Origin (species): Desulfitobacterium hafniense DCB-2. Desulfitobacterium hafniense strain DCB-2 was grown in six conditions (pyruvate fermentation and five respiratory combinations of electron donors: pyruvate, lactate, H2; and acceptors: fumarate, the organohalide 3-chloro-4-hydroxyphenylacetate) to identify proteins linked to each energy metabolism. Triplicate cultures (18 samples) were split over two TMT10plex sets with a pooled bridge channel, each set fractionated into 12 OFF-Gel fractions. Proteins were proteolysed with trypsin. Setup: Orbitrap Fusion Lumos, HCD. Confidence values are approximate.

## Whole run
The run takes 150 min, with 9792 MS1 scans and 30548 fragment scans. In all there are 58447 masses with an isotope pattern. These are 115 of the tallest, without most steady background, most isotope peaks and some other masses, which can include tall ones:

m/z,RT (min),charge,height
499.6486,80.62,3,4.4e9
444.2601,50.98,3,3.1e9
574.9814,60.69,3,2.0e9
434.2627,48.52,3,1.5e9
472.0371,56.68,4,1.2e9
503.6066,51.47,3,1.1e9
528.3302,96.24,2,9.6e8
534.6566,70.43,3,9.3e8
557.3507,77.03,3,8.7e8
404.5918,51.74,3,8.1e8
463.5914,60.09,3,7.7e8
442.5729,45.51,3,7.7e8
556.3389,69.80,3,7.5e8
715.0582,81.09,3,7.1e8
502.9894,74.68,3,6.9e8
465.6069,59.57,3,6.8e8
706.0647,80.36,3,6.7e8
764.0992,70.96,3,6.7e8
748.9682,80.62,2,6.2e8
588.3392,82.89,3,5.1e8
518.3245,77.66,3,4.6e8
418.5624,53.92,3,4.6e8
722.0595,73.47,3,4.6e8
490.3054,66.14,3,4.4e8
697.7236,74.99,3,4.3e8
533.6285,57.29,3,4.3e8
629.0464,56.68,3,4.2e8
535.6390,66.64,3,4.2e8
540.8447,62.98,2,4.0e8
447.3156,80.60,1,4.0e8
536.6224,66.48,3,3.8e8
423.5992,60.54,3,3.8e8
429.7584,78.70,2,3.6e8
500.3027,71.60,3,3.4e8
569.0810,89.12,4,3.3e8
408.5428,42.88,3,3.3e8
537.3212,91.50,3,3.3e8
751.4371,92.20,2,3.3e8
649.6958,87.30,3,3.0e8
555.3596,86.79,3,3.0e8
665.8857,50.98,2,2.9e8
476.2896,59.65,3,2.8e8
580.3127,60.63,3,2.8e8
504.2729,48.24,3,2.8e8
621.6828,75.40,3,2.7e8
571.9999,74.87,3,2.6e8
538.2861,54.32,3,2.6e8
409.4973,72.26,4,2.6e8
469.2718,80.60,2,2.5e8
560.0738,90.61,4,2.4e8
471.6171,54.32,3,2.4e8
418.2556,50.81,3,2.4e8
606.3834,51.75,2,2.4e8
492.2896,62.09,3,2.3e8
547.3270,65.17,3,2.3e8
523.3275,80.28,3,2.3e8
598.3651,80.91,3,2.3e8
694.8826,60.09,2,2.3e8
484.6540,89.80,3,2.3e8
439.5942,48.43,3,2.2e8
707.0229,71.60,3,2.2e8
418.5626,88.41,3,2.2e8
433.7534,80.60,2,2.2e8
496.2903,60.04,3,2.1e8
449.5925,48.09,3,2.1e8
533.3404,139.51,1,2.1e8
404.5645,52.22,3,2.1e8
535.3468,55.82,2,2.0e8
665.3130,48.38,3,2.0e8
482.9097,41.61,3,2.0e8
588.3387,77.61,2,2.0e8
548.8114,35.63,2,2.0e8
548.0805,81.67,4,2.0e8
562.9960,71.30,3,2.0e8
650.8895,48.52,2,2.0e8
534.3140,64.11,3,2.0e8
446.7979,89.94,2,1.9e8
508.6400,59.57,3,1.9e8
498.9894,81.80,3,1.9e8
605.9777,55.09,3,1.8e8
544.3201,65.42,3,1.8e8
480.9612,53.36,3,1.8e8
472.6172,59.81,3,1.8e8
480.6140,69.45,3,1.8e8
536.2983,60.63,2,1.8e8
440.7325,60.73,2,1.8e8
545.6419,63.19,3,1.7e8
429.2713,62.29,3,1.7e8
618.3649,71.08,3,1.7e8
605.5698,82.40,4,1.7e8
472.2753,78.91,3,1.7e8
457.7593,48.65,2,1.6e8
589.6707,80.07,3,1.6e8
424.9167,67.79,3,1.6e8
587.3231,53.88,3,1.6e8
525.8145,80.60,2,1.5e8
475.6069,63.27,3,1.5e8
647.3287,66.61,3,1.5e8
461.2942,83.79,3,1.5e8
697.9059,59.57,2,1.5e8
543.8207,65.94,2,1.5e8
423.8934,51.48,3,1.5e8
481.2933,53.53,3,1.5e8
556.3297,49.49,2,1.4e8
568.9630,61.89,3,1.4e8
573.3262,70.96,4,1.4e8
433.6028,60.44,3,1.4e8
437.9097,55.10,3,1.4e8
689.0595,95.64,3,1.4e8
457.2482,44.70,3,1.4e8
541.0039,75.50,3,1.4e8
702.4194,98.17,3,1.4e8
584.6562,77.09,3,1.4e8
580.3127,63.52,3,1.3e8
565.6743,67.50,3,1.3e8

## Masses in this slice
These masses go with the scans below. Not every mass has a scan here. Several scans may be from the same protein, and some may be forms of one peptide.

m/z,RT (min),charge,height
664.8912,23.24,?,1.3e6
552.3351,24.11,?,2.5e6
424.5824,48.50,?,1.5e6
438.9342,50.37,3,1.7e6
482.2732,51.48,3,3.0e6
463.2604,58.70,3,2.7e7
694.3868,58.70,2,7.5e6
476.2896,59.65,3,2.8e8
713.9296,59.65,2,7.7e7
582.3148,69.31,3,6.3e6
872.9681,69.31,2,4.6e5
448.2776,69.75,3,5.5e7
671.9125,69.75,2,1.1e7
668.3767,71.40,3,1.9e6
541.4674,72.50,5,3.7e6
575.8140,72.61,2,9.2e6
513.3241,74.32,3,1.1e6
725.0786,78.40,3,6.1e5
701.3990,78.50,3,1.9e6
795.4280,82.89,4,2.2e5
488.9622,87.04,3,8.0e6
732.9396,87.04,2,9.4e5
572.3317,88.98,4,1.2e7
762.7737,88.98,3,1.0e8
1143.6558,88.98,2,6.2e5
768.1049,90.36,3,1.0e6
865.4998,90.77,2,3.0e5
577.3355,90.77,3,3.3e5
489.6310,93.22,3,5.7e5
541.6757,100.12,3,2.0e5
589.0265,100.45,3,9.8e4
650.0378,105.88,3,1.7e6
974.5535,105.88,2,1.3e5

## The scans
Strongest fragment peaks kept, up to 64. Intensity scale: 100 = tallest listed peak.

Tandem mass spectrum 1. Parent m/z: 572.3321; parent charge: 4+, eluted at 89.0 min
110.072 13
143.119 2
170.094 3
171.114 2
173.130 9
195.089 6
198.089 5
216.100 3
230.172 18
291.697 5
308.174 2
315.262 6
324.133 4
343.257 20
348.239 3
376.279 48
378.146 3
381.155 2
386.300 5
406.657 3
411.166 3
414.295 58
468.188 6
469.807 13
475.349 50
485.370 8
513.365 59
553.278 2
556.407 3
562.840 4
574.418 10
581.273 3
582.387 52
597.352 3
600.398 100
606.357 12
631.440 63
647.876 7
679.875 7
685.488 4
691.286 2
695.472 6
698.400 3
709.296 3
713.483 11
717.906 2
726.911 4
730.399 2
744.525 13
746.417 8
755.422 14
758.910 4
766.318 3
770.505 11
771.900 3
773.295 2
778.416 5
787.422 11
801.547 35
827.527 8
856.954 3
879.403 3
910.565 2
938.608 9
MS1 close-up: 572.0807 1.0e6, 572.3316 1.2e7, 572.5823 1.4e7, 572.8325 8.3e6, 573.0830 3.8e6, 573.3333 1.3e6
Potential peptides:
1) [TMT6plex]-LAVSLGGTM[Oxidation]SGEHGIGVVK[TMT6plex] [confident, 99%]
Protein: D-lactate dehydrogenase (Cytochrome) (Dhaf_4382, B8FVI5)
Ion assignments:
y1+ 376.279
y2+ 475.349
y3+ 574.418
y4+ 631.440
y5+ 744.525
y6+ 801.547
y7+ 938.608
y7++ 469.807
y9++ 562.840
y10++ 606.357
y11++ 679.875
y12++ 730.399
y13++ 758.910
y14++ 787.422
b1+ 343.257
b2+ 414.295
b3+ 513.365
b4+ 600.398
b5+ 713.483
b6+ 770.505
b7+ 827.527
b14++ 771.900
b16++ 856.954
y3-H2O+ 556.407
y10-H2O++ 597.352
y11-CH4SO++ 647.876
y12-CH4SO++ 698.400
y13-CH4SO++ 726.911
y14-CH4SO++ 755.422
y14-H2O++ 778.416
b4-H2O+ 582.387
b5-H2O+ 695.472
b8-H2O+ 910.565
a1+ 315.262
a2+ 386.300
a3+ 485.370
a5+ 685.488
internal-AV-CO 143.119
internal-AV 171.114
internal-HG 195.089
internal-GGT-H2O 198.089
internal-GGT 216.100
internal-HGI 308.174
internal-GEH 324.133
internal-GEHG 381.155
internal-SGEH 411.166
immonium H 110.072
whole tag 230.172

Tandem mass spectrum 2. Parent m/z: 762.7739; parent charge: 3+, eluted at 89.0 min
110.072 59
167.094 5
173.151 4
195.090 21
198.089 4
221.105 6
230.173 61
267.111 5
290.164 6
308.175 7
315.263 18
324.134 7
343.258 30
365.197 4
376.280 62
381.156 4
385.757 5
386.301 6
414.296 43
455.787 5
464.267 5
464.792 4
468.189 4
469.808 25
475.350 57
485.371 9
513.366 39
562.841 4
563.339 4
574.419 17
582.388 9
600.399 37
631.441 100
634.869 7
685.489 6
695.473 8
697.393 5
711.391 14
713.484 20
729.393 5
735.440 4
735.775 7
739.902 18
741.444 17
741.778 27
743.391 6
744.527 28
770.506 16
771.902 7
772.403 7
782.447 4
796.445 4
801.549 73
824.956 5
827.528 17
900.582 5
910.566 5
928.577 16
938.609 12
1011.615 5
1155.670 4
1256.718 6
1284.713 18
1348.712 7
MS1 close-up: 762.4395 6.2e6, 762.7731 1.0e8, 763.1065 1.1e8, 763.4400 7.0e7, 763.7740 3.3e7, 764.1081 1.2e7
Same neutral mass as scan 1, at another charge and at about the same time. Recurring here: scan 1's y2+, y3+, y4+, y5+, y6+, y7+, y7++ and y9++.
Potential peptides:
1) [TMT6plex]-LAVSLGGTM[Oxidation]SGEHGIGVVK[TMT6plex] [confident, 99%]
Protein: D-lactate dehydrogenase (Cytochrome) (Dhaf_4382, B8FVI5)
Ion assignments:
y1+ 376.280
y2+ 475.350
y3+ 574.419
y4+ 631.441
y5+ 744.527
y6+ 801.549
y7+ 938.609
y7++ 469.808
y9++ 562.841
b1+ 343.258
b2+ 414.296
b3+ 513.366
b4+ 600.399
b5+ 713.484
b6+ 770.506
b7+ 827.528
b8+ 928.577
b12+ 1348.712
b13++ 743.391
b14++ 771.902
b4-H2O+ 582.388
b5-H2O+ 695.473
b8-H2O+ 910.566
b9-CH4SO+ 1011.615
b11-CH4SO+ 1155.670
b12-CH4SO+ 1284.713
a1+ 315.263
a2+ 386.301
a3+ 485.371
a5+ 685.489
a8+ 900.582
precursor-CH4SO+++ 741.444
internal-HG-CO 167.094
internal-HG 195.090
internal-EH 267.111
internal-HGI 308.175
internal-GEH 324.134
internal-HGIG 365.197
internal-GEHG 381.156
immonium H 110.072
whole tag 230.173
y9++ 13C 563.339
precursor-CH4SO+++ 13C 741.778
b14++ 13C 772.403

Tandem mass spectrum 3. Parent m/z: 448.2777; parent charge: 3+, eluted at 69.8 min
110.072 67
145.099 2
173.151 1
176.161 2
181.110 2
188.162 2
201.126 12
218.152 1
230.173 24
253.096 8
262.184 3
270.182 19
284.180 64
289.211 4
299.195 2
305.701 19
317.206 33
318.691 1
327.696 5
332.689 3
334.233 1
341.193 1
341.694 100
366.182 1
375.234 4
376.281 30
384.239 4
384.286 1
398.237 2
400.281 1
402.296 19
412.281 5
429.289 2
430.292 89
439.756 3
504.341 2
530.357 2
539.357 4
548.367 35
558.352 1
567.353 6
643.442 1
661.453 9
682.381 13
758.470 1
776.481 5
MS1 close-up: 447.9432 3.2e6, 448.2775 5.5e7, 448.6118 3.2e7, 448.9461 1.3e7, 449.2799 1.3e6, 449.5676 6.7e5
Potential peptides:
1) [TMT6plex]-SLHDLTAK[TMT6plex] [confident, 99%]
Protein: Metal dependent phosphohydrolase (Dhaf_4580, B8FWT3)
Ion assignments:
y1+ 376.281
y3+ 548.367
y4+ 661.453
y5+ 776.481
b1+ 317.206
b2+ 430.292
b3+ 567.353
b3++ 284.180
b4+ 682.381
b4++ 341.694
b5++ 398.237
y3-H2O+ 530.357
y4-H2O+ 643.442
y5-H2O+ 758.470
b2-H2O+ 412.281
b4-H2O++ 332.689
b6-H2O++ 439.756
a1+ 289.211
a2+ 402.296
a3+ 539.357
internal-HD 253.096
internal-LHD 366.182
immonium H 110.072
whole tag 230.173

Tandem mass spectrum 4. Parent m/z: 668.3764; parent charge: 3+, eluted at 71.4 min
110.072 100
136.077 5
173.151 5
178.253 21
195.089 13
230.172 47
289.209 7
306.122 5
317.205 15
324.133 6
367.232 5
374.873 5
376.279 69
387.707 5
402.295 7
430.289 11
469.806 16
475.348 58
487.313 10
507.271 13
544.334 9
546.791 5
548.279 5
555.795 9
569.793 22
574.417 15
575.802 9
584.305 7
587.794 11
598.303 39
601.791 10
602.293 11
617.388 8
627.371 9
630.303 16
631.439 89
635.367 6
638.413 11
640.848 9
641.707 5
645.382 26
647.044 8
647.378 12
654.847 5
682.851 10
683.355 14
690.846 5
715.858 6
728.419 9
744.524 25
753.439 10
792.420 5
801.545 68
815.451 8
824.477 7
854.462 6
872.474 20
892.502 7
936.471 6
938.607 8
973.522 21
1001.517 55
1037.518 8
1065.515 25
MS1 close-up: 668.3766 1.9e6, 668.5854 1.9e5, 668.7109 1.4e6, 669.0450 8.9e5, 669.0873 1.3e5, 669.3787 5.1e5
Against scan 1, this peptide measures about 283.19 Da lighter. Recurring here: that scan's y1+, y2+, y3+, y4+, y5+, y6+, y7+ and y7++. Moved by the same mass, divided by the ion's charge: that scan's b4+ to 317.205 (b1+ here), b5+ to 430.289 (b2+ here), b6+ to 487.313 (b3+ here), b7+ to 544.334 (b4+ here), b14++ to 630.303 (b11++ here).
Potential peptides:
1) [TMT6plex]-SLGGTM[Oxidation]SGEHGIGVVK[TMT6plex] [confident, 99%]
Protein: D-lactate dehydrogenase (Cytochrome) (Dhaf_4382, B8FVI5)
Ion assignments:
y1+ 376.279
y2+ 475.348
y3+ 574.417
y4+ 631.439
y5+ 744.524
y6+ 801.545
y7+ 938.607
y7++ 469.806
b1+ 317.205
b2+ 430.289
b3+ 487.313
b4+ 544.334
b5+ 645.382
b6+ 792.420
b8+ 936.471
b9+ 1065.515
b10++ 601.791
b11++ 630.303
b5-H2O+ 627.371
b6-CH4SO+ 728.419
b7-CH4SO+ 815.451
b8-CH4SO+ 872.474
b9-CH4SO+ 1001.517
a1+ 289.209
a2+ 402.295
a5+ 617.388
a9+ 1037.518
precursor-CH4SO+++ 647.044
internal-HG 195.089
internal-GEH-H2O 306.122
internal-GEH 324.133
immonium H 110.072
whole tag 230.172
b10++ 13C 602.293
precursor-CH4SO+++ 13C 647.378

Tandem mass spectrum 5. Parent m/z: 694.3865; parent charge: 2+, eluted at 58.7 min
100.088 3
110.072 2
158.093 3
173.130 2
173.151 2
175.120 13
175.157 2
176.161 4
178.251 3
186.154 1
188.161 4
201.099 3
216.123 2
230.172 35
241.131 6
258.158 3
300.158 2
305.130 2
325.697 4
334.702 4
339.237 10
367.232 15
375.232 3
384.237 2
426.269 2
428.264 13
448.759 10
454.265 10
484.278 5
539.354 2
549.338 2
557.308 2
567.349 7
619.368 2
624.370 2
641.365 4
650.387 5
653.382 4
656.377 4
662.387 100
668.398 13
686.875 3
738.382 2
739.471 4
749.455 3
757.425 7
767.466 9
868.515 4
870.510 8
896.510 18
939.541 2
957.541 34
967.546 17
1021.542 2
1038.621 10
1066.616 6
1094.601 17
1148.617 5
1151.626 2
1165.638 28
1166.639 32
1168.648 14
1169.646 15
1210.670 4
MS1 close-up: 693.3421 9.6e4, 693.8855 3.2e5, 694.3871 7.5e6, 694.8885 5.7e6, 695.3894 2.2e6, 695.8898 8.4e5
Potential peptides:
1) [TMT6plex]-HSLTVEAVM[Oxidation]R [confident, 99%]
Protein: Metal dependent phosphohydrolase (Dhaf_4580, B8FWT3)
Ion assignments:
y1+ 175.120
y9+ 1021.542
b1+ 367.232
b2+ 454.265
b3+ 567.349
b4+ 668.398
b5+ 767.466
b5++ 384.237
b6+ 896.510
b6++ 448.759
b7+ 967.546
b7++ 484.278
b8+ 1066.616
y1-NH3+ 158.093
y2-CH4SO+ 258.158
y2-NH3+ 305.130
y4-CH4SO+ 428.264
y5-CH4SO+ 557.308
y6-CH4SO+ 656.377
y7-CH4SO+ 757.425
y8-CH4SO+ 870.510
y9-CH4SO+ 957.541
b3-H2O+ 549.338
b4-H2O+ 650.387
b5-H2O+ 749.455
b5-H2O++ 375.232
a1+ 339.237
a2+ 426.269
a3+ 539.354
a5+ 739.471
a6+ 868.515
a8+ 1038.621
precursor-CH4SO++ 662.387
internal-VEA 300.158
immonium H 110.072
whole tag 230.172

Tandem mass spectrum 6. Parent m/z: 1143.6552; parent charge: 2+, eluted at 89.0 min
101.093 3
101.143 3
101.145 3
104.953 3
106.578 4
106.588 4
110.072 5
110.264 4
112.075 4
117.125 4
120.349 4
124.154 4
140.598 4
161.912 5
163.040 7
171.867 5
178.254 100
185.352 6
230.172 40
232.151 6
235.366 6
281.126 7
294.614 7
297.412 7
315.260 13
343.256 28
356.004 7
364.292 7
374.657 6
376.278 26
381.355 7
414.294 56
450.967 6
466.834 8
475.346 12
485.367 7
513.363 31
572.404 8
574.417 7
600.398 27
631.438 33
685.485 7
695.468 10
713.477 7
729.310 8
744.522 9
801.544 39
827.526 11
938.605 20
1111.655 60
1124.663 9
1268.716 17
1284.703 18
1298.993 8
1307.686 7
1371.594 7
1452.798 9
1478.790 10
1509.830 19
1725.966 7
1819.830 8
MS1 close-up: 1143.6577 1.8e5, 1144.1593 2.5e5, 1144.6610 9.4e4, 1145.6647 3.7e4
The same neutral mass as scan 1, in a different charge state and at about the same time. Recurring here: scan 1's b7+, y1+, y2+, y3+, y4+, y5+, y6+ and y7+.
Potential peptides:
1) [TMT6plex]-LAVSLGGTM[Oxidation]SGEHGIGVVK[TMT6plex] [confident, 99%]
Protein: D-lactate dehydrogenase (Cytochrome) (Dhaf_4382, B8FVI5)
Ion assignments:
y1+ 376.278
y2+ 475.346
y3+ 574.417
y4+ 631.438
y5+ 744.522
y6+ 801.544
y7+ 938.605
y9+ 1124.663
b1+ 343.256
b2+ 414.294
b3+ 513.363
b4+ 600.398
b5+ 713.477
b7+ 827.526
y14-CH4SO+ 1509.830
b5-H2O+ 695.468
b12-CH4SO+ 1284.703
b14-CH4SO+ 1478.790
a1+ 315.260
a3+ 485.367
a4+ 572.404
a5+ 685.485
precursor-CH4SO++ 1111.655
immonium H 110.072
whole tag 230.172

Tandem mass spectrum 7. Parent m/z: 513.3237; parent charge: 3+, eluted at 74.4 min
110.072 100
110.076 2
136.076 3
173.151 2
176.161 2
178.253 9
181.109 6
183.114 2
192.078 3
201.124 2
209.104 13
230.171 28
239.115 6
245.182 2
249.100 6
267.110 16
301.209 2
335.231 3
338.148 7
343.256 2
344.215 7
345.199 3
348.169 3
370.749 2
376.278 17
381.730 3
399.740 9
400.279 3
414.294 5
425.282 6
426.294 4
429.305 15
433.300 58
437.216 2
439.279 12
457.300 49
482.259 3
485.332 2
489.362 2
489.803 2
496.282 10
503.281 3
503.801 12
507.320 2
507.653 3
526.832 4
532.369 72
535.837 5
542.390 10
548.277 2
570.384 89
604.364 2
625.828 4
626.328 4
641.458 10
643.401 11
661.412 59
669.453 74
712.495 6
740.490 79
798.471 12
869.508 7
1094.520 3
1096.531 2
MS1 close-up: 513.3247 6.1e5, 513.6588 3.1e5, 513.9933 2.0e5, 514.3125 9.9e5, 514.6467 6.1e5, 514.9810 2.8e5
Potential peptides:
1) [TMT6plex]-GGILVAHEVGK[TMT6plex] [confident, 99%]
Protein: Orotate phosphoribosyltransferase (pyrE, B8FT06)
Ion assignments:
y1+ 376.278
y2+ 433.300
y3+ 532.369
y4+ 661.412
y5+ 798.471
y5++ 399.740
y6+ 869.508
b2+ 344.215
b3+ 457.300
b4+ 570.384
b5+ 669.453
b6+ 740.490
b7++ 439.279
b8++ 503.801
y4-H2O+ 643.401
a3+ 429.305
a4+ 542.390
a5+ 641.458
a6+ 712.495
precursor-H2O+++ 507.320
precursor-NH3+++ 507.653
internal-AH-CO 181.109
internal-AH 209.104
internal-HE-CO 239.115
internal-HE-H2O 249.100
internal-HE 267.110
internal-AHE 338.148
internal-VAHE 437.216
immonium H 110.072
whole tag 230.171

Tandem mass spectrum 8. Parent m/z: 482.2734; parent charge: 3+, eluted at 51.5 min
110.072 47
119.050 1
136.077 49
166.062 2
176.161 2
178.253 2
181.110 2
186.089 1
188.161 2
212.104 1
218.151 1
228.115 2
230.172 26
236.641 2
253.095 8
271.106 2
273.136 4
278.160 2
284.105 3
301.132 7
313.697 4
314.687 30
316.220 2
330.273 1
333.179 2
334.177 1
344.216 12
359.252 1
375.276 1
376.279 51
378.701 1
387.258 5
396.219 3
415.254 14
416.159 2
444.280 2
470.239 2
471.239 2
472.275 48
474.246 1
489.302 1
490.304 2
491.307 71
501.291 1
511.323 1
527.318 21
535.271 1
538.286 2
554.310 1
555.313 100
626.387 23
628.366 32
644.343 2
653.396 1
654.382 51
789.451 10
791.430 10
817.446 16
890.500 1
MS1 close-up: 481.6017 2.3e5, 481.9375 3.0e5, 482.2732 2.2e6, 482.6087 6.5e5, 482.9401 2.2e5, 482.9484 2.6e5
Potential peptides:
1) [TMT6plex]-MM[Oxidation]LAVYDK[TMT6plex] [tentative, 55%]
2) [TMT6plex]-M[Oxidation]MLAVYDK[TMT6plex] [doubtful, 35%]
Protein: a variant or close relative of D-lactate dehydrogenase (Cytochrome) (Dhaf_4382, B8FVI5)
Ion assignments, taking the likeliest candidate:
y1+ 376.279
y2+ 491.307
b5+ 791.430
y1-NH3+ 359.252
b4-CH4SO+ 628.366
b6-CH4SO+ 890.500
internal-AVY 334.177
immonium Y 136.077
whole tag 230.172

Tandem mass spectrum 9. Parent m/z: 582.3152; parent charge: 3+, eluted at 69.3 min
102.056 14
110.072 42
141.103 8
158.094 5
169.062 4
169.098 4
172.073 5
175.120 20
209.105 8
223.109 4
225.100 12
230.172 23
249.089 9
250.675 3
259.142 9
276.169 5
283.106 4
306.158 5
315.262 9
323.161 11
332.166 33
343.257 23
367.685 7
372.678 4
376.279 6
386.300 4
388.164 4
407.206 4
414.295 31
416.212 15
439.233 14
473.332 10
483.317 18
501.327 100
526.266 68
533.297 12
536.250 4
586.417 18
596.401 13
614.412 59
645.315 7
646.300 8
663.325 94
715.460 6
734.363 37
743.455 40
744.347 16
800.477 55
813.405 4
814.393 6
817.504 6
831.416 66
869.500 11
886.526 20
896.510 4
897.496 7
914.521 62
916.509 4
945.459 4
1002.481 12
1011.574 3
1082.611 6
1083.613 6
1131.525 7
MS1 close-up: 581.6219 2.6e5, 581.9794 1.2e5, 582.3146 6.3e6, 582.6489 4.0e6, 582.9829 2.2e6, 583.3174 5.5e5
Potential peptides:
1) [TMT6plex]-LASIEGNPAHSYTR [confident, 99%]
Protein: Nitrate reductase (Dhaf_0550, B8FUX1)
Ion assignments:
y1+ 175.120
y2+ 276.169
y3+ 439.233
y4+ 526.266
y5+ 663.325
y5++ 332.166
y6+ 734.363
y6++ 367.685
y7+ 831.416
y7++ 416.212
y8+ 945.459
y9+ 1002.481
y10+ 1131.525
b1+ 343.257
b2+ 414.295
b3+ 501.327
b4+ 614.412
b5+ 743.455
b6+ 800.477
b7+ 914.521
b8+ 1011.574
b9+ 1082.611
y1-NH3+ 158.094
y2-NH3+ 259.142
y5-H2O+ 645.315
y5-NH3+ 646.300
y5-H2O++ 323.161
y7-H2O+ 813.405
y7-NH3+ 814.393
y7-H2O++ 407.206
b3-H2O+ 483.317
b4-H2O+ 596.401
b7-H2O+ 896.510
b7-NH3+ 897.496
a1+ 315.262
a2+ 386.300
a3+ 473.332
a4+ 586.417
a5+ 715.460
a7+ 886.526
internal-PA-CO 141.103
internal-PA 169.098
internal-GN 172.073
internal-AH 209.105
internal-HS 225.100
internal-PAH 306.158
internal-HSY 388.164
immonium E 102.056
immonium H 110.072
whole tag 230.172
b9+ 13C 1083.613

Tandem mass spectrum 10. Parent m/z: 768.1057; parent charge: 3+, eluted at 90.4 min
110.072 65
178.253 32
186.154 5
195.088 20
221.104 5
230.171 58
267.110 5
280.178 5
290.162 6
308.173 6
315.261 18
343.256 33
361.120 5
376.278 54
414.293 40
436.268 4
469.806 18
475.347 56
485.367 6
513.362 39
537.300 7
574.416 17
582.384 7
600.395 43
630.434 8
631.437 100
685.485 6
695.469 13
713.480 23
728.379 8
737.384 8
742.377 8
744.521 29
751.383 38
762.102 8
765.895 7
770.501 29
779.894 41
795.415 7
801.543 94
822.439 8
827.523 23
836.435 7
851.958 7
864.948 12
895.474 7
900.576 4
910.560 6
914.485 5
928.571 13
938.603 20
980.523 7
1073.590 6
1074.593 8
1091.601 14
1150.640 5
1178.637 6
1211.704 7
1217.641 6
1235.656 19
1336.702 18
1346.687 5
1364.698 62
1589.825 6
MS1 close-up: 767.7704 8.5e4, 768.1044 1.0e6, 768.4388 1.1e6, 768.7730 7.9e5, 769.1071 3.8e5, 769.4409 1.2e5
Against scan 2, the neutral mass is about 16.00 Da heavier. The peaks in common include scan 2's y1+, y2+, y3+, y4+, y5+, y6+, y7+ and y7++. Shifted by that mass, divided by the ion's charge: scan 2's b12+ to 1364.698, b13++ to 751.383, b14++ to 779.894.
Potential peptides:
1) [TMT6plex]-LAVSLGGTM[Dioxidation]SGEHGIGVVK[TMT6plex] [fairly confident, 90%]
Protein: D-lactate dehydrogenase (Cytochrome) (Dhaf_4382, B8FVI5)
Ion assignments:
y1+ 376.278
y2+ 475.347
y3+ 574.416
y4+ 631.437
y5+ 744.521
y6+ 801.543
y7+ 938.603
y7++ 469.806
y10+ 1211.704
y14+ 1589.825
y14++ 795.415
y15++ 851.958
y16++ 895.474
y18++ 980.523
b1+ 343.256
b2+ 414.293
b3+ 513.362
b4+ 600.395
b5+ 713.480
b6+ 770.501
b7+ 827.523
b8+ 928.571
b9+ 1091.601
b10+ 1178.637
b11+ 1235.656
b12+ 1364.698
b13++ 751.383
b14++ 779.894
b15++ 836.435
b16++ 864.948
b17++ 914.485
b4-H2O+ 582.384
b5-H2O+ 695.469
b8-H2O+ 910.560
b9-H2O+ 1073.590
b11-H2O+ 1217.641
b12-H2O+ 1346.687
b13-H2O++ 742.377
a1+ 315.261
a3+ 485.367
a5+ 685.485
a8+ 900.576
a10+ 1150.640
a12+ 1336.702
precursor-H2O+++ 762.102
internal-HG 195.088
internal-EH 267.110
internal-HGI 308.173
immonium H 110.072
whole tag 230.171
b9-H2O+ 13C 1074.593

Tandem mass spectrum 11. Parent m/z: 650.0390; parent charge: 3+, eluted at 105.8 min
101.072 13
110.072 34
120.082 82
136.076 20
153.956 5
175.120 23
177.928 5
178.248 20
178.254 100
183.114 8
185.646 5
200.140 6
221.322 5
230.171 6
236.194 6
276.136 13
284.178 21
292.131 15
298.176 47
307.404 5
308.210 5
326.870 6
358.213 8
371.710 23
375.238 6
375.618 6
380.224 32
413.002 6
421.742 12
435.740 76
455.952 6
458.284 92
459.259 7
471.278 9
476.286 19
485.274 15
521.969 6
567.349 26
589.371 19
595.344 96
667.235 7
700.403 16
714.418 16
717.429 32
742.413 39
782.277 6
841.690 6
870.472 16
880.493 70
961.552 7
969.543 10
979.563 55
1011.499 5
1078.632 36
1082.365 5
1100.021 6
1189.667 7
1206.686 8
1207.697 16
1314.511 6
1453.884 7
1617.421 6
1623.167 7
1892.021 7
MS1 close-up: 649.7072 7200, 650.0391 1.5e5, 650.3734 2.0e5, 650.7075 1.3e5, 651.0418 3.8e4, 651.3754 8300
Potential peptides:
1) [TMT6plex]-LDHFQVVYQLTSLR [confident, 99%]
Protein: NADH-quinone oxidoreductase subunit C (nuoC, B8FRK5)
Ion assignments:
y1+ 175.120
y3+ 375.238
y4+ 476.286
y5+ 589.371
y6+ 717.429
y7+ 880.493
y8+ 979.563
y9+ 1078.632
y10+ 1206.686
b2+ 458.284
b3+ 595.344
b3++ 298.176
b4+ 742.413
b4++ 371.710
b5+ 870.472
b5++ 435.740
b6+ 969.543
b6++ 485.274
y3-NH3+ 358.213
y4-NH3+ 459.259
y6-NH3+ 700.403
y8-H2O+ 961.552
y10-NH3+ 1189.667
a3+ 567.349
a4+ 714.418
internal-FQ 276.136
internal-YQ 292.131
immonium Q 101.072
immonium H 110.072
immonium F 120.082
immonium Y 136.076
whole tag 230.171

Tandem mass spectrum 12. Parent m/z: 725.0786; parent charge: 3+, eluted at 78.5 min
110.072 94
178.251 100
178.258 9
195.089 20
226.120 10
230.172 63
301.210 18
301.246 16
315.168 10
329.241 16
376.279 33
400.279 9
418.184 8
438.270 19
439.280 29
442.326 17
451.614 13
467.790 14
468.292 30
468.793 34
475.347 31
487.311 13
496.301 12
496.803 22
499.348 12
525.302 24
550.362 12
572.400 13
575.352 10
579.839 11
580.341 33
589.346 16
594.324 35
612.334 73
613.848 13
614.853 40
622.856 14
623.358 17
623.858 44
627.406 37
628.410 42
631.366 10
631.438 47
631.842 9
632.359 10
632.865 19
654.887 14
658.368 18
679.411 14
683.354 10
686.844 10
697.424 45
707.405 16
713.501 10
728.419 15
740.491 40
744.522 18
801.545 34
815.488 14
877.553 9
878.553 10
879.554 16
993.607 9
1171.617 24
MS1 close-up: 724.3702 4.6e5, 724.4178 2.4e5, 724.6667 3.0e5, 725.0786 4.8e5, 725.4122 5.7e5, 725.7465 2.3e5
Against scan 6, the neutral mass is about 113.08 Da lighter. The peaks in common include that scan's y1+, y2+, y4+, y5+ and y6+. Moved by the same mass: scan 6's b2+ to 301.210 (b1+ here), b3+ to 400.279 (b2+ here), b4+ to 487.311 (b3+ here).
Potential peptides:
1) [TMT6plex]-AVSLGGTM[Oxidation]SGEHGIGVVK[TMT6plex] [fairly confident, 90%]
2) [TMT6plex]-AVSLGGTMSGEH[Oxidation]GIGVVK[TMT6plex] [doubtful, 10%]
Protein: D-lactate dehydrogenase (Cytochrome) (Dhaf_4382, B8FVI5)
Ion assignments, taking the likeliest candidate:
y1+ 376.279
y2+ 475.347
y4+ 631.438
y5+ 744.522
y6+ 801.545
b1+ 301.210
b2+ 400.279
b3+ 487.311
b7+ 815.488
b12++ 686.844
b11-CH4SO+ 1171.617
internal-SLGG 315.168
immonium H 110.072
whole tag 230.172

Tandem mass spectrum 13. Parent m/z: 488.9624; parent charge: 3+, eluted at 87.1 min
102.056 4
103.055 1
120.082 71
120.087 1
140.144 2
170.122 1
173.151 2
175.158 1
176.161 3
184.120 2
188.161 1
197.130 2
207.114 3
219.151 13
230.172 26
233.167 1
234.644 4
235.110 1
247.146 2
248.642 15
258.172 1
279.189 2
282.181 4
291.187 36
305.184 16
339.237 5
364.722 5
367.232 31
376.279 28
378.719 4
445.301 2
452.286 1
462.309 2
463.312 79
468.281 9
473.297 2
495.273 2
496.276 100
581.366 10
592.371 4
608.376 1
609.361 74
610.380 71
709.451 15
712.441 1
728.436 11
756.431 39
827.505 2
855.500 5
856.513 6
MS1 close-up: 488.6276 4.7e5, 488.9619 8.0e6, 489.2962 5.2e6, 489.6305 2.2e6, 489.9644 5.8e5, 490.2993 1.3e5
Potential peptides:
1) [TMT6plex]-HEIFVFSK[TMT6plex] [confident, 99%]
Protein: Glycosyl transferase family 2 (Dhaf_4188, B8FTV3)
Ion assignments:
y1+ 376.279
y2+ 463.312
y3+ 610.380
y4+ 709.451
y5+ 856.513
b1+ 367.232
b1++ 184.120
b2+ 496.276
b2++ 248.642
b3+ 609.361
b3++ 305.184
b4+ 756.431
b4++ 378.719
b5+ 855.500
y2-H2O+ 445.301
y3-H2O+ 592.371
a1+ 339.237
a2+ 468.281
a3+ 581.366
a4+ 728.436
a5+ 827.505
internal-FS-CO 207.114
internal-FV-CO 219.151
internal-FS 235.110
internal-FV 247.146
immonium E 102.056
immonium F 120.082
whole tag 230.172

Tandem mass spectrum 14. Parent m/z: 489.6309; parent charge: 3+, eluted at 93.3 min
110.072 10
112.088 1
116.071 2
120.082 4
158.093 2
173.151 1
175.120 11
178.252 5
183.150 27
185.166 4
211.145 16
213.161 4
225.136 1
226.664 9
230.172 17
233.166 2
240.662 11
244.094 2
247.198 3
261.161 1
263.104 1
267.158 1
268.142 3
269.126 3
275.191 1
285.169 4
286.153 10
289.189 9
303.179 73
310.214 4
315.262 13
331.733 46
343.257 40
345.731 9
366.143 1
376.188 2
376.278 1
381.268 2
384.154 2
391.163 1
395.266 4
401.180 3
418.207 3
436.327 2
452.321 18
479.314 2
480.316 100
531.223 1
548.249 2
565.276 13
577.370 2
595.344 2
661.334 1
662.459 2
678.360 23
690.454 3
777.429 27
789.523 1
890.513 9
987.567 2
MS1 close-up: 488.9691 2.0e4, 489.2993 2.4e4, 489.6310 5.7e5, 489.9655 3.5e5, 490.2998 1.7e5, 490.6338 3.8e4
Potential peptides:
1) [TMT6plex]-LHPLVLFDQR [confident, 99%]
Protein: D-lactate dehydrogenase (Cytochrome) (Dhaf_4382, B8FVI5)
Ion assignments:
y1+ 175.120
y2+ 303.179
y3+ 418.207
y4+ 565.276
y5+ 678.360
y6+ 777.429
y7+ 890.513
y8+ 987.567
b1+ 343.257
b2+ 480.316
b2++ 240.662
b3+ 577.370
b3++ 289.189
b4+ 690.454
b4++ 345.731
b5+ 789.523
b5++ 395.266
y1-NH3+ 158.093
y2-H2O+ 285.169
y2-NH3+ 286.153
y3-NH3+ 401.180
y4-NH3+ 548.249
y5-NH3+ 661.334
a1+ 315.262
a2+ 452.321
a4+ 662.459
internal-PL-CO 183.150
internal-LV-CO 185.166
internal-PL 211.145
internal-LV 213.161
internal-LF-CO 233.166
internal-DQ 244.094
internal-LF 261.161
internal-FD 263.104
internal-PLV 310.214
internal-LFD 376.188
internal-FDQ 391.163
immonium H 110.072
immonium R-NH3 112.088
immonium F 120.082
whole tag 230.172

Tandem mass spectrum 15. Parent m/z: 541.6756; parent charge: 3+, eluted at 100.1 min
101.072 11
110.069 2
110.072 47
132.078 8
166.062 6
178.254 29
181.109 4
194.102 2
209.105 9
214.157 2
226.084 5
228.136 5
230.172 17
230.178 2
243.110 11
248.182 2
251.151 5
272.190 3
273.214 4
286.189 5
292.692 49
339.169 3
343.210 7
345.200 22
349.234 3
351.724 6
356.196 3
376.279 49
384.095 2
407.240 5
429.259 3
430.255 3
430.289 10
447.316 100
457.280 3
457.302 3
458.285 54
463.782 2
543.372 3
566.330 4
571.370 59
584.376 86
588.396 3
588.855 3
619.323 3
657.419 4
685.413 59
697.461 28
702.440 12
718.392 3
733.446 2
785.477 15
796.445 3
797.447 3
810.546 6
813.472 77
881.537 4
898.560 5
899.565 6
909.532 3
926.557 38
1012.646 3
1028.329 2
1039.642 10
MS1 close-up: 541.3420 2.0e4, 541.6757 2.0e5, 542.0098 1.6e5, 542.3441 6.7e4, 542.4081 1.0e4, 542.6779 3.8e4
Potential peptides:
1) [TMT6plex]-DIINQLIHAK[TMT6plex] [confident, 99%]
Protein: Putative sigma54 specific transcriptional regulator (Dhaf_1966, B8FR91)
Ion assignments:
y1+ 376.279
y2+ 447.316
y3+ 584.376
y3++ 292.692
y4+ 697.461
y4++ 349.234
y5+ 810.546
b1+ 345.200
b2+ 458.285
b3+ 571.370
b4+ 685.413
b5+ 813.472
b6+ 926.557
b7+ 1039.642
b8++ 588.855
b5-NH3+ 796.445
b6-NH3+ 909.532
a2+ 430.289
a3+ 543.372
a4+ 657.419
a5+ 785.477
a6+ 898.560
internal-HA-CO 181.109
internal-HA 209.105
internal-IN 228.136
internal-NQ 243.110
internal-IH 251.151
internal-INQ 356.196
immonium Q 101.072
immonium H 110.072
whole tag 230.172

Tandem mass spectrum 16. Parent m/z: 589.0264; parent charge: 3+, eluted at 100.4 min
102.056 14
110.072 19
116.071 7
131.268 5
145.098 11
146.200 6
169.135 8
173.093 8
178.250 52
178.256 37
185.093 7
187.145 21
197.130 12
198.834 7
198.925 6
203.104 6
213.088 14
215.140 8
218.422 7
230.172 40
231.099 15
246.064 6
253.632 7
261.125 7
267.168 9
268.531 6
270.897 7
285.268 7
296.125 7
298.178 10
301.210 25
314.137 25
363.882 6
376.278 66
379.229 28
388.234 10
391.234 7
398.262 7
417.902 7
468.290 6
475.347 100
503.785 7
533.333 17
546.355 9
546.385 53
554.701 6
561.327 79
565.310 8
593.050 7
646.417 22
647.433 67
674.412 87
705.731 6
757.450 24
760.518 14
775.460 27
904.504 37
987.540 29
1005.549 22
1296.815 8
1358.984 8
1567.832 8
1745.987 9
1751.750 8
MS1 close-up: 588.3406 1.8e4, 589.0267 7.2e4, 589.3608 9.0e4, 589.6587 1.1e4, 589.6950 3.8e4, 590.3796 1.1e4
Potential peptides:
1) [TMT6plex]-APYITETLTAVK[TMT6plex] [confident, 99%]
Protein: NADH-quinone oxidoreductase subunit C (nuoC, B8FRK5)
Ion assignments:
y1+ 376.278
y2+ 475.347
y3+ 546.385
y4+ 647.433
y5+ 760.518
b1+ 301.210
b2+ 398.262
b3+ 561.327
b4+ 674.412
b5+ 775.460
b6+ 904.504
b7+ 1005.549
b5-H2O+ 757.450
b7-H2O+ 987.540
a3+ 533.333
a4+ 646.417
internal-TA-CO 145.098
internal-TA 173.093
internal-IT-CO 187.145
internal-IT-H2O 197.130
internal-TE-CO 203.104
internal-TE-H2O 213.088
internal-IT 215.140
internal-TE 231.099
internal-PY 261.125
immonium E 102.056
whole tag 230.172

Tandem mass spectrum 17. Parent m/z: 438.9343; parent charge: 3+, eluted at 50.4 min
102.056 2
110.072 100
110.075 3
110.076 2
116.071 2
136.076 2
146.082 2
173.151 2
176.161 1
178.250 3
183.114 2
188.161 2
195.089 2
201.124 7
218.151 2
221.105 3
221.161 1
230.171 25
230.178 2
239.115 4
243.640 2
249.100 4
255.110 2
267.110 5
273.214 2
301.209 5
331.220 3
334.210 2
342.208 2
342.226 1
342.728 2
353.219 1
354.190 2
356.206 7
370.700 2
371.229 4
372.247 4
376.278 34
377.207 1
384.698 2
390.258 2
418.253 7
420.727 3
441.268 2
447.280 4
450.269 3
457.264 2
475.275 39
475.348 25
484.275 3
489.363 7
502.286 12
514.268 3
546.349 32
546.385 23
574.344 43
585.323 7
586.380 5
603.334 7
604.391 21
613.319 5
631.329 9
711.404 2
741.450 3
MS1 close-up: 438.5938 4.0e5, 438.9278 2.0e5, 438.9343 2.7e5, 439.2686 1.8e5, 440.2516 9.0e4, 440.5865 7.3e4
Potential peptides:
1) [TMT6plex]-TSGVHEVK[TMT6plex] [confident, 99%]
Protein: Putative sigma54 specific transcriptional regulator (Dhaf_1966, B8FR91)
Ion assignments:
y1+ 376.278
y2+ 475.348
y3+ 604.391
y4+ 741.450
y4++ 371.229
b1+ 331.220
b2+ 418.253
b3+ 475.275
b4+ 574.344
b5+ 711.404
b5++ 356.206
b6++ 420.727
y3-H2O+ 586.380
y7-NH3++ 484.275
b3-H2O+ 457.264
a2+ 390.258
a3+ 447.280
a4+ 546.349
internal-HE-CO 239.115
internal-HE-H2O 249.100
internal-HE 267.110
immonium E 102.056
immonium H 110.072
whole tag 230.171

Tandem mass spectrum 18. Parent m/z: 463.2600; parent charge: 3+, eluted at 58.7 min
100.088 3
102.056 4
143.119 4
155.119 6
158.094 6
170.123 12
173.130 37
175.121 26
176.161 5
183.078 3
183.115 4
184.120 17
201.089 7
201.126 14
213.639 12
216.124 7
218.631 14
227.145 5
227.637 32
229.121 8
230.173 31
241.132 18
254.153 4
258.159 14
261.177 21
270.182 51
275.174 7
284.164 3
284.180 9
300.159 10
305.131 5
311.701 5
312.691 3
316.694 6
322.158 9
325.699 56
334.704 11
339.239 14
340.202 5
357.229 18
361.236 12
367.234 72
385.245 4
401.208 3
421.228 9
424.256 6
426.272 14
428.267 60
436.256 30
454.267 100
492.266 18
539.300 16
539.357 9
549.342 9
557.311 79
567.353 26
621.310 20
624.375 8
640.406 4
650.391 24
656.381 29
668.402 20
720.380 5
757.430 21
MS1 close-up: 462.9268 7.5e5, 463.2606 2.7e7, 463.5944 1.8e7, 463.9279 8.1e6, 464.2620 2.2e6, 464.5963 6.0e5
The same neutral mass as scan 5, at another charge and at about the same time. Shared peaks include scan 5's b1+, b2+, b3+, b4+ and y1+.
Potential peptides:
1) [TMT6plex]-HSLTVEAVM[Oxidation]R [confident, 99%]
Protein: Metal dependent phosphohydrolase (Dhaf_4580, B8FWT3)
Ion assignments:
y1+ 175.121
y2+ 322.158
y3+ 421.228
y4+ 492.266
y5+ 621.310
y6+ 720.380
b1+ 367.234
b1++ 184.120
b2+ 454.267
b2++ 227.637
b3+ 567.353
b3++ 284.180
b4+ 668.402
b4++ 334.704
y1-NH3+ 158.094
y2-CH4SO+ 258.159
y2-NH3+ 305.131
y3-CH4SO+ 357.229
y4-CH4SO+ 428.267
y5-CH4SO+ 557.311
y6-CH4SO+ 656.381
y7-CH4SO+ 757.430
b2-H2O+ 436.256
b2-H2O++ 218.631
b3-H2O+ 549.342
b3-H2O++ 275.174
b4-H2O+ 650.391
b4-H2O++ 325.699
a1+ 339.239
a2+ 426.272
a3+ 539.357
a4+ 640.406
internal-SL-CO 173.130
internal-EA-H2O 183.078
internal-SL-H2O 183.115
internal-EA 201.089
internal-SL 201.126
internal-VE 229.121
internal-VEA 300.159
internal-TVEA 401.208
immonium E 102.056
whole tag 230.173

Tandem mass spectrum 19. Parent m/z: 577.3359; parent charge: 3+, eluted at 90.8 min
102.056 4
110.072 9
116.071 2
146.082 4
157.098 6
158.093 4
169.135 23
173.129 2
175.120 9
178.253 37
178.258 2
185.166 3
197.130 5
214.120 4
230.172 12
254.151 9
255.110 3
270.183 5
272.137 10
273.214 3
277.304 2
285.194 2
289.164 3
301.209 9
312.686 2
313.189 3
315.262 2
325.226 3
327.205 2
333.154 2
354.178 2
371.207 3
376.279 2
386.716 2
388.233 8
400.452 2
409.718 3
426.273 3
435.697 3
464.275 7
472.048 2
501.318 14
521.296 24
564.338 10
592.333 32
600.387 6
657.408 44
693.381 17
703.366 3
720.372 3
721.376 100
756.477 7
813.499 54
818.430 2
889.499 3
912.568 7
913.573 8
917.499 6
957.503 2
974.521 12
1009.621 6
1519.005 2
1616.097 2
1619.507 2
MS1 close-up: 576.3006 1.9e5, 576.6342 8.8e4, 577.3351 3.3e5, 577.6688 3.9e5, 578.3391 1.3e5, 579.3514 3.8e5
Potential peptides:
1) [TMT6plex]-AYGAEPVGVGVLVNR [confident, 99%]
Protein: Orotate phosphoribosyltransferase (pyrE, B8FT06)
Ion assignments:
y1+ 175.120
y2+ 289.164
y3+ 388.233
y4+ 501.318
y5+ 600.387
y6+ 657.408
y7+ 756.477
y8+ 813.499
y9+ 912.568
y10+ 1009.621
b1+ 301.209
b2+ 464.275
b3+ 521.296
b4+ 592.333
b5+ 721.376
b6+ 818.430
b7+ 917.499
b8+ 974.521
y1-NH3+ 158.093
y2-NH3+ 272.137
y3-NH3+ 371.207
b5-H2O+ 703.366
a1+ 273.214
a4+ 564.338
a5+ 693.381
a7+ 889.499
internal-VG 157.098
internal-PV-CO 169.135
internal-PV 197.130
internal-VN 214.120
internal-PVG 254.151
internal-GVL 270.183
internal-VGVG 313.189
internal-LVN 327.205
internal-VLVN 426.273
immonium E 102.056
whole tag 230.172
y9+ 13C 913.573

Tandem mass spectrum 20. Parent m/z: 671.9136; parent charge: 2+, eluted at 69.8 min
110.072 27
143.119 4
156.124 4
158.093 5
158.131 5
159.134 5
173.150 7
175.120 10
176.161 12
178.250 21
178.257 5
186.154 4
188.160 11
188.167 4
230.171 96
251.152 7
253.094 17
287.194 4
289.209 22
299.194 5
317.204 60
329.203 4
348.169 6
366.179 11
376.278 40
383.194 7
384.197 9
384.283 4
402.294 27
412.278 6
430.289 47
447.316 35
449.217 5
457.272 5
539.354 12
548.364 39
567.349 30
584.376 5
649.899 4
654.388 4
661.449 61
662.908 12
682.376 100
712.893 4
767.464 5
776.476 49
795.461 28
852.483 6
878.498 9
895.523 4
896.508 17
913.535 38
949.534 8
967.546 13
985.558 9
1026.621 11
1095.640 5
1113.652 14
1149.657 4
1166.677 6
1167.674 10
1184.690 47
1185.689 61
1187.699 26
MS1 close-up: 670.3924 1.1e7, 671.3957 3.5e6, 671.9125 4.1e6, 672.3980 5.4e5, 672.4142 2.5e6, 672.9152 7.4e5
The same neutral mass as scan 3, at another charge and at about the same time. Shared peaks include that scan's b1+, b2+, b3+, b4+, y1+, y3+, y4+ and y5+.
Potential peptides:
1) [TMT6plex]-SLHDLTAK[TMT6plex] [confident, 99%]
Protein: Metal dependent phosphohydrolase (Dhaf_4580, B8FWT3)
Ion assignments:
y1+ 376.278
y2+ 447.316
y3+ 548.364
y4+ 661.449
y5+ 776.476
y6+ 913.535
y6++ 457.272
y7+ 1026.621
b1+ 317.204
b2+ 430.289
b3+ 567.349
b4+ 682.376
b5+ 795.461
b6+ 896.508
b7+ 967.546
y6-H2O+ 895.523
b2-H2O+ 412.278
b6-H2O+ 878.498
b7-H2O+ 949.534
a1+ 289.209
a2+ 402.294
a3+ 539.354
a5+ 767.464
precursor-H2O++ 662.908
internal-LH 251.152
internal-HD 253.094
internal-LHD 366.179
immonium H 110.072
whole tag 230.171

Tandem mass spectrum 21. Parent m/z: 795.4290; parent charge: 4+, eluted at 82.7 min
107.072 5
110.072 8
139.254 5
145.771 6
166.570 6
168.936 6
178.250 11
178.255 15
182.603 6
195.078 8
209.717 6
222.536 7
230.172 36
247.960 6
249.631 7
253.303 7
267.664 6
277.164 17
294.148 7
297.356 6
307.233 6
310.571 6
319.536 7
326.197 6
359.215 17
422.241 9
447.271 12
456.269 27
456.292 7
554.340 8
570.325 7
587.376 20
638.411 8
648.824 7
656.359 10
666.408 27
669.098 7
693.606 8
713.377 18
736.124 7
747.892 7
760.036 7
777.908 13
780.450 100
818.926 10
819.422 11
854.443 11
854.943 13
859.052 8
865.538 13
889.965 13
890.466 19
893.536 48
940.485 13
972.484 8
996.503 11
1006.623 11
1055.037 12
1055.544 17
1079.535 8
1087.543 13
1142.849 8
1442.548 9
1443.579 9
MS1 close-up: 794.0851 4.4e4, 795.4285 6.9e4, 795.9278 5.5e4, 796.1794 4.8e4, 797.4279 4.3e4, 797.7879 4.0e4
Potential peptides:
1) [TMT6plex]-EPPLNLITQTAAM[Oxidation]QNSSHQERPNK[TMT6plex] [fairly confident, 90%]
Protein: Putative sigma54 specific transcriptional regulator (Dhaf_1966, B8FR91)
Ion assignments:
y3+ 587.376
y9++ 656.359
y10++ 713.377
y15++ 972.484
b1+ 359.215
b2+ 456.269
b4+ 666.408
b5+ 780.450
b6+ 893.536
b7+ 1006.623
y15-CH4SO++ 940.485
a4+ 638.411
a6+ 865.538
internal-PPLN 422.241
immonium H 110.072
whole tag 230.172

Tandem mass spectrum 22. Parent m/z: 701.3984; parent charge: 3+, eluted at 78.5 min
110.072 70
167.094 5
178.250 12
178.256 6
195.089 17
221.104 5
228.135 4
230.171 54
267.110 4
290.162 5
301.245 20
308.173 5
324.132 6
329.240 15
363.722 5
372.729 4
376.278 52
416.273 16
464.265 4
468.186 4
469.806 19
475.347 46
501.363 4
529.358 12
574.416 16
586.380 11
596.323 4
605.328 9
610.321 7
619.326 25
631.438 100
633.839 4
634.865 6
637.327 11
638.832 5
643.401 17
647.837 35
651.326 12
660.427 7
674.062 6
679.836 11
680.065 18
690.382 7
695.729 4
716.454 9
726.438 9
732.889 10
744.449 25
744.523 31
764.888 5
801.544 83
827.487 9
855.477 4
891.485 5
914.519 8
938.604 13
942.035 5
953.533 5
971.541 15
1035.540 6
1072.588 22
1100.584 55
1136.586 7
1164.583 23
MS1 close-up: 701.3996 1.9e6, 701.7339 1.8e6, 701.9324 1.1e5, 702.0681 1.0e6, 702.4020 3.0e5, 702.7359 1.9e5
Compared with scan 12, the neutral mass is about 71.04 Da lighter. The peaks in common include that scan's y1+, y2+, y4+, y5+ and y6+. Shifted by that mass, divided by the ion's charge: that scan's b2+ to 329.240 (b1+ here), b3+ to 416.273 (b2+ here), b7+ to 744.449 (b6+ here), b12++ to 651.326 (b11++ here).
Potential peptides:
1) [TMT6plex]-VSLGGTM[Oxidation]SGEHGIGVVK[TMT6plex] [confident, 99%]
Protein: D-lactate dehydrogenase (Cytochrome) (Dhaf_4382, B8FVI5)
Ion assignments:
y1+ 376.278
y2+ 475.347
y3+ 574.416
y4+ 631.438
y5+ 744.523
y6+ 801.544
y7+ 938.604
y7++ 469.806
b1+ 329.240
b2+ 416.273
b3+ 529.358
b4+ 586.380
b5+ 643.401
b6+ 744.449
b7+ 891.485
b9+ 1035.540
b10+ 1164.583
b11++ 651.326
b12++ 679.836
b14++ 764.888
b6-H2O+ 726.438
b7-CH4SO+ 827.487
b8-CH4SO+ 914.519
b9-CH4SO+ 971.541
b10-CH4SO+ 1100.584
a1+ 301.245
a3+ 501.363
a6+ 716.454
a10+ 1136.586
precursor-CH4SO+++ 680.065
precursor-NH3+++ 695.729
internal-HG-CO 167.094
internal-HG 195.089
internal-LGG 228.135
internal-EH 267.110
internal-HGI 308.173
internal-GEH 324.132
immonium H 110.072
whole tag 230.171

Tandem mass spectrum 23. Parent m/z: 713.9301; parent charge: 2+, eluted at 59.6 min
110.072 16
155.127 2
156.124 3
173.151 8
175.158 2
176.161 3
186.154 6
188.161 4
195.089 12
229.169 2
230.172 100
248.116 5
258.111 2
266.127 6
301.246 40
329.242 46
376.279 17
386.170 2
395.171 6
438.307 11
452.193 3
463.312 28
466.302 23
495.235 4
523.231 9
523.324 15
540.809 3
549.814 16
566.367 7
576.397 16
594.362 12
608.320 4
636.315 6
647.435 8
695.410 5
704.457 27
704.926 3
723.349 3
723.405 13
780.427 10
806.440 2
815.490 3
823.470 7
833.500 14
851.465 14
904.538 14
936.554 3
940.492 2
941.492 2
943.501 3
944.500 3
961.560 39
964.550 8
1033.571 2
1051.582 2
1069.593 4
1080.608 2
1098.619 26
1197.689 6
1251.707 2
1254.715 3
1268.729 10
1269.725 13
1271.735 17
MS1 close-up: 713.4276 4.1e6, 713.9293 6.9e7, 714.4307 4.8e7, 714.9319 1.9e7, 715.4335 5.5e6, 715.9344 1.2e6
Potential peptides:
1) [TMT6plex]-VHGAEGALSK[TMT6plex] [confident, 99%]
Protein: D-lactate dehydrogenase (Cytochrome) (Dhaf_4382, B8FVI5)
Ion assignments:
y1+ 376.279
y2+ 463.312
y3+ 576.397
y4+ 647.435
y5+ 704.457
y6+ 833.500
y7+ 904.538
y8+ 961.560
y9+ 1098.619
y9++ 549.814
b1+ 329.242
b2+ 466.302
b3+ 523.324
b4+ 594.362
b5+ 723.405
b6+ 780.427
b7+ 851.465
b8+ 964.550
b9+ 1051.582
y6-H2O+ 815.490
y9-H2O+ 1080.608
y9-H2O++ 540.809
b9-H2O+ 1033.571
a1+ 301.246
a2+ 438.307
a4+ 566.367
a5+ 695.410
a7+ 823.470
a8+ 936.554
precursor-H2O++ 704.926
internal-HG 195.089
internal-GAE 258.111
internal-HGA 266.127
internal-HGAE 395.171
immonium H 110.072
whole tag 230.172

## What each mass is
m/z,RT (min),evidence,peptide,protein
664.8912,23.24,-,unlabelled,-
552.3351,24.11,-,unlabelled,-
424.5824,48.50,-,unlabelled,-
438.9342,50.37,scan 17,[TMT6plex]-TSGVHEVK[TMT6plex],Putative sigma54 specific transcriptional regulator (B8FR91)
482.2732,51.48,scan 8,[TMT6plex]-MM[Oxidation]LAVYDK[TMT6plex] (site uncertain),a variant or close relative of D-lactate dehydrogenase (Cytochrome) (B8FVI5)
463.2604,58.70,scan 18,[TMT6plex]-HSLTVEAVM[Oxidation]R,Metal dependent phosphohydrolase (B8FWT3)
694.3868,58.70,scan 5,[TMT6plex]-HSLTVEAVM[Oxidation]R,Metal dependent phosphohydrolase (B8FWT3)
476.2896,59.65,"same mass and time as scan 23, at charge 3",[TMT6plex]-VHGAEGALSK[TMT6plex],D-lactate dehydrogenase (Cytochrome) (B8FVI5)
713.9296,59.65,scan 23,[TMT6plex]-VHGAEGALSK[TMT6plex],D-lactate dehydrogenase (Cytochrome) (B8FVI5)
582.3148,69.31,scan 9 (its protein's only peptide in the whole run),[TMT6plex]-LASIEGNPAHSYTR,Nitrate reductase (B8FUX1) (rests on one peptide)
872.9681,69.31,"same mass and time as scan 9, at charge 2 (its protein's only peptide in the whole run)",[TMT6plex]-LASIEGNPAHSYTR,Nitrate reductase (B8FUX1) (rests on one peptide)
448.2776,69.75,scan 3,[TMT6plex]-SLHDLTAK[TMT6plex],Metal dependent phosphohydrolase (B8FWT3)
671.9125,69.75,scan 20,[TMT6plex]-SLHDLTAK[TMT6plex],Metal dependent phosphohydrolase (B8FWT3)
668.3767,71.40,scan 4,[TMT6plex]-SLGGTM[Oxidation]SGEHGIGVVK[TMT6plex],D-lactate dehydrogenase (Cytochrome) (B8FVI5)
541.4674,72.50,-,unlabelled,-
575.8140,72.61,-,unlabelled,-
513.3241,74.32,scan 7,[TMT6plex]-GGILVAHEVGK[TMT6plex],pyrE
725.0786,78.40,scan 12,[TMT6plex]-AVSLGGTM[Oxidation]SGEHGIGVVK[TMT6plex] (site uncertain),D-lactate dehydrogenase (Cytochrome) (B8FVI5)
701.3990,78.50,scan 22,[TMT6plex]-VSLGGTM[Oxidation]SGEHGIGVVK[TMT6plex],D-lactate dehydrogenase (Cytochrome) (B8FVI5)
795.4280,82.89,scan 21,[TMT6plex]-EPPLNLITQTAAM[Oxidation]QNSSHQERPNK[TMT6plex],Putative sigma54 specific transcriptional regulator (B8FR91)
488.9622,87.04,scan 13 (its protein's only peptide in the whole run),[TMT6plex]-HEIFVFSK[TMT6plex],Glycosyl transferase family 2 (B8FTV3) (rests on one peptide)
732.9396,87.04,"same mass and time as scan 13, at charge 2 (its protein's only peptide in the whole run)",[TMT6plex]-HEIFVFSK[TMT6plex],Glycosyl transferase family 2 (B8FTV3) (rests on one peptide)
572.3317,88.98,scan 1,[TMT6plex]-LAVSLGGTM[Oxidation]SGEHGIGVVK[TMT6plex],D-lactate dehydrogenase (Cytochrome) (B8FVI5)
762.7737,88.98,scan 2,[TMT6plex]-LAVSLGGTM[Oxidation]SGEHGIGVVK[TMT6plex],D-lactate dehydrogenase (Cytochrome) (B8FVI5)
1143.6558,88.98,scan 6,[TMT6plex]-LAVSLGGTM[Oxidation]SGEHGIGVVK[TMT6plex],D-lactate dehydrogenase (Cytochrome) (B8FVI5)
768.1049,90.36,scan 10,[TMT6plex]-LAVSLGGTM[Dioxidation]SGEHGIGVVK[TMT6plex],D-lactate dehydrogenase (Cytochrome) (B8FVI5)
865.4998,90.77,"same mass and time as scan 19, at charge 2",[TMT6plex]-AYGAEPVGVGVLVNR,pyrE
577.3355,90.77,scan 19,[TMT6plex]-AYGAEPVGVGVLVNR,pyrE
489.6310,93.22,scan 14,[TMT6plex]-LHPLVLFDQR,D-lactate dehydrogenase (Cytochrome) (B8FVI5)
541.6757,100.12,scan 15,[TMT6plex]-DIINQLIHAK[TMT6plex],Putative sigma54 specific transcriptional regulator (B8FR91)
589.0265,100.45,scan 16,[TMT6plex]-APYITETLTAVK[TMT6plex],nuoC
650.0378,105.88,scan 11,[TMT6plex]-LDHFQVVYQLTSLR,nuoC
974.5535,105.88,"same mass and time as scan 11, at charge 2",[TMT6plex]-LDHFQVVYQLTSLR,nuoC

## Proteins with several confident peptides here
- Scans 1, 2, 4, 6, 8, 10, 12, 14, 22 and 23: 7 peptides of D-lactate dehydrogenase (Cytochrome) (Dhaf_4382, B8FVI5) or of its close relatives.
- Scans 3, 5, 18 and 20: 2 peptides of Metal dependent phosphohydrolase (Dhaf_4580, B8FWT3). These scans cover residues 27-36 and 130-137 of its 200 residues.
- Scans 7 and 19: 2 peptides of Orotate phosphoribosyltransferase (pyrE, B8FT06). These scans cover residues 77-87 and 139-153 of its 201 residues.
- Scans 11 and 16: 2 peptides of NADH-quinone oxidoreductase subunit C (nuoC, B8FRK5). These scans cover residues 35-46 and 65-78 of its 163 residues.
- Scans 15, 17 and 21: 3 peptides of Putative sigma54 specific transcriptional regulator (Dhaf_1966, B8FR91). These scans cover residues 15-24, 557-564 and 572-595 of its 628 residues.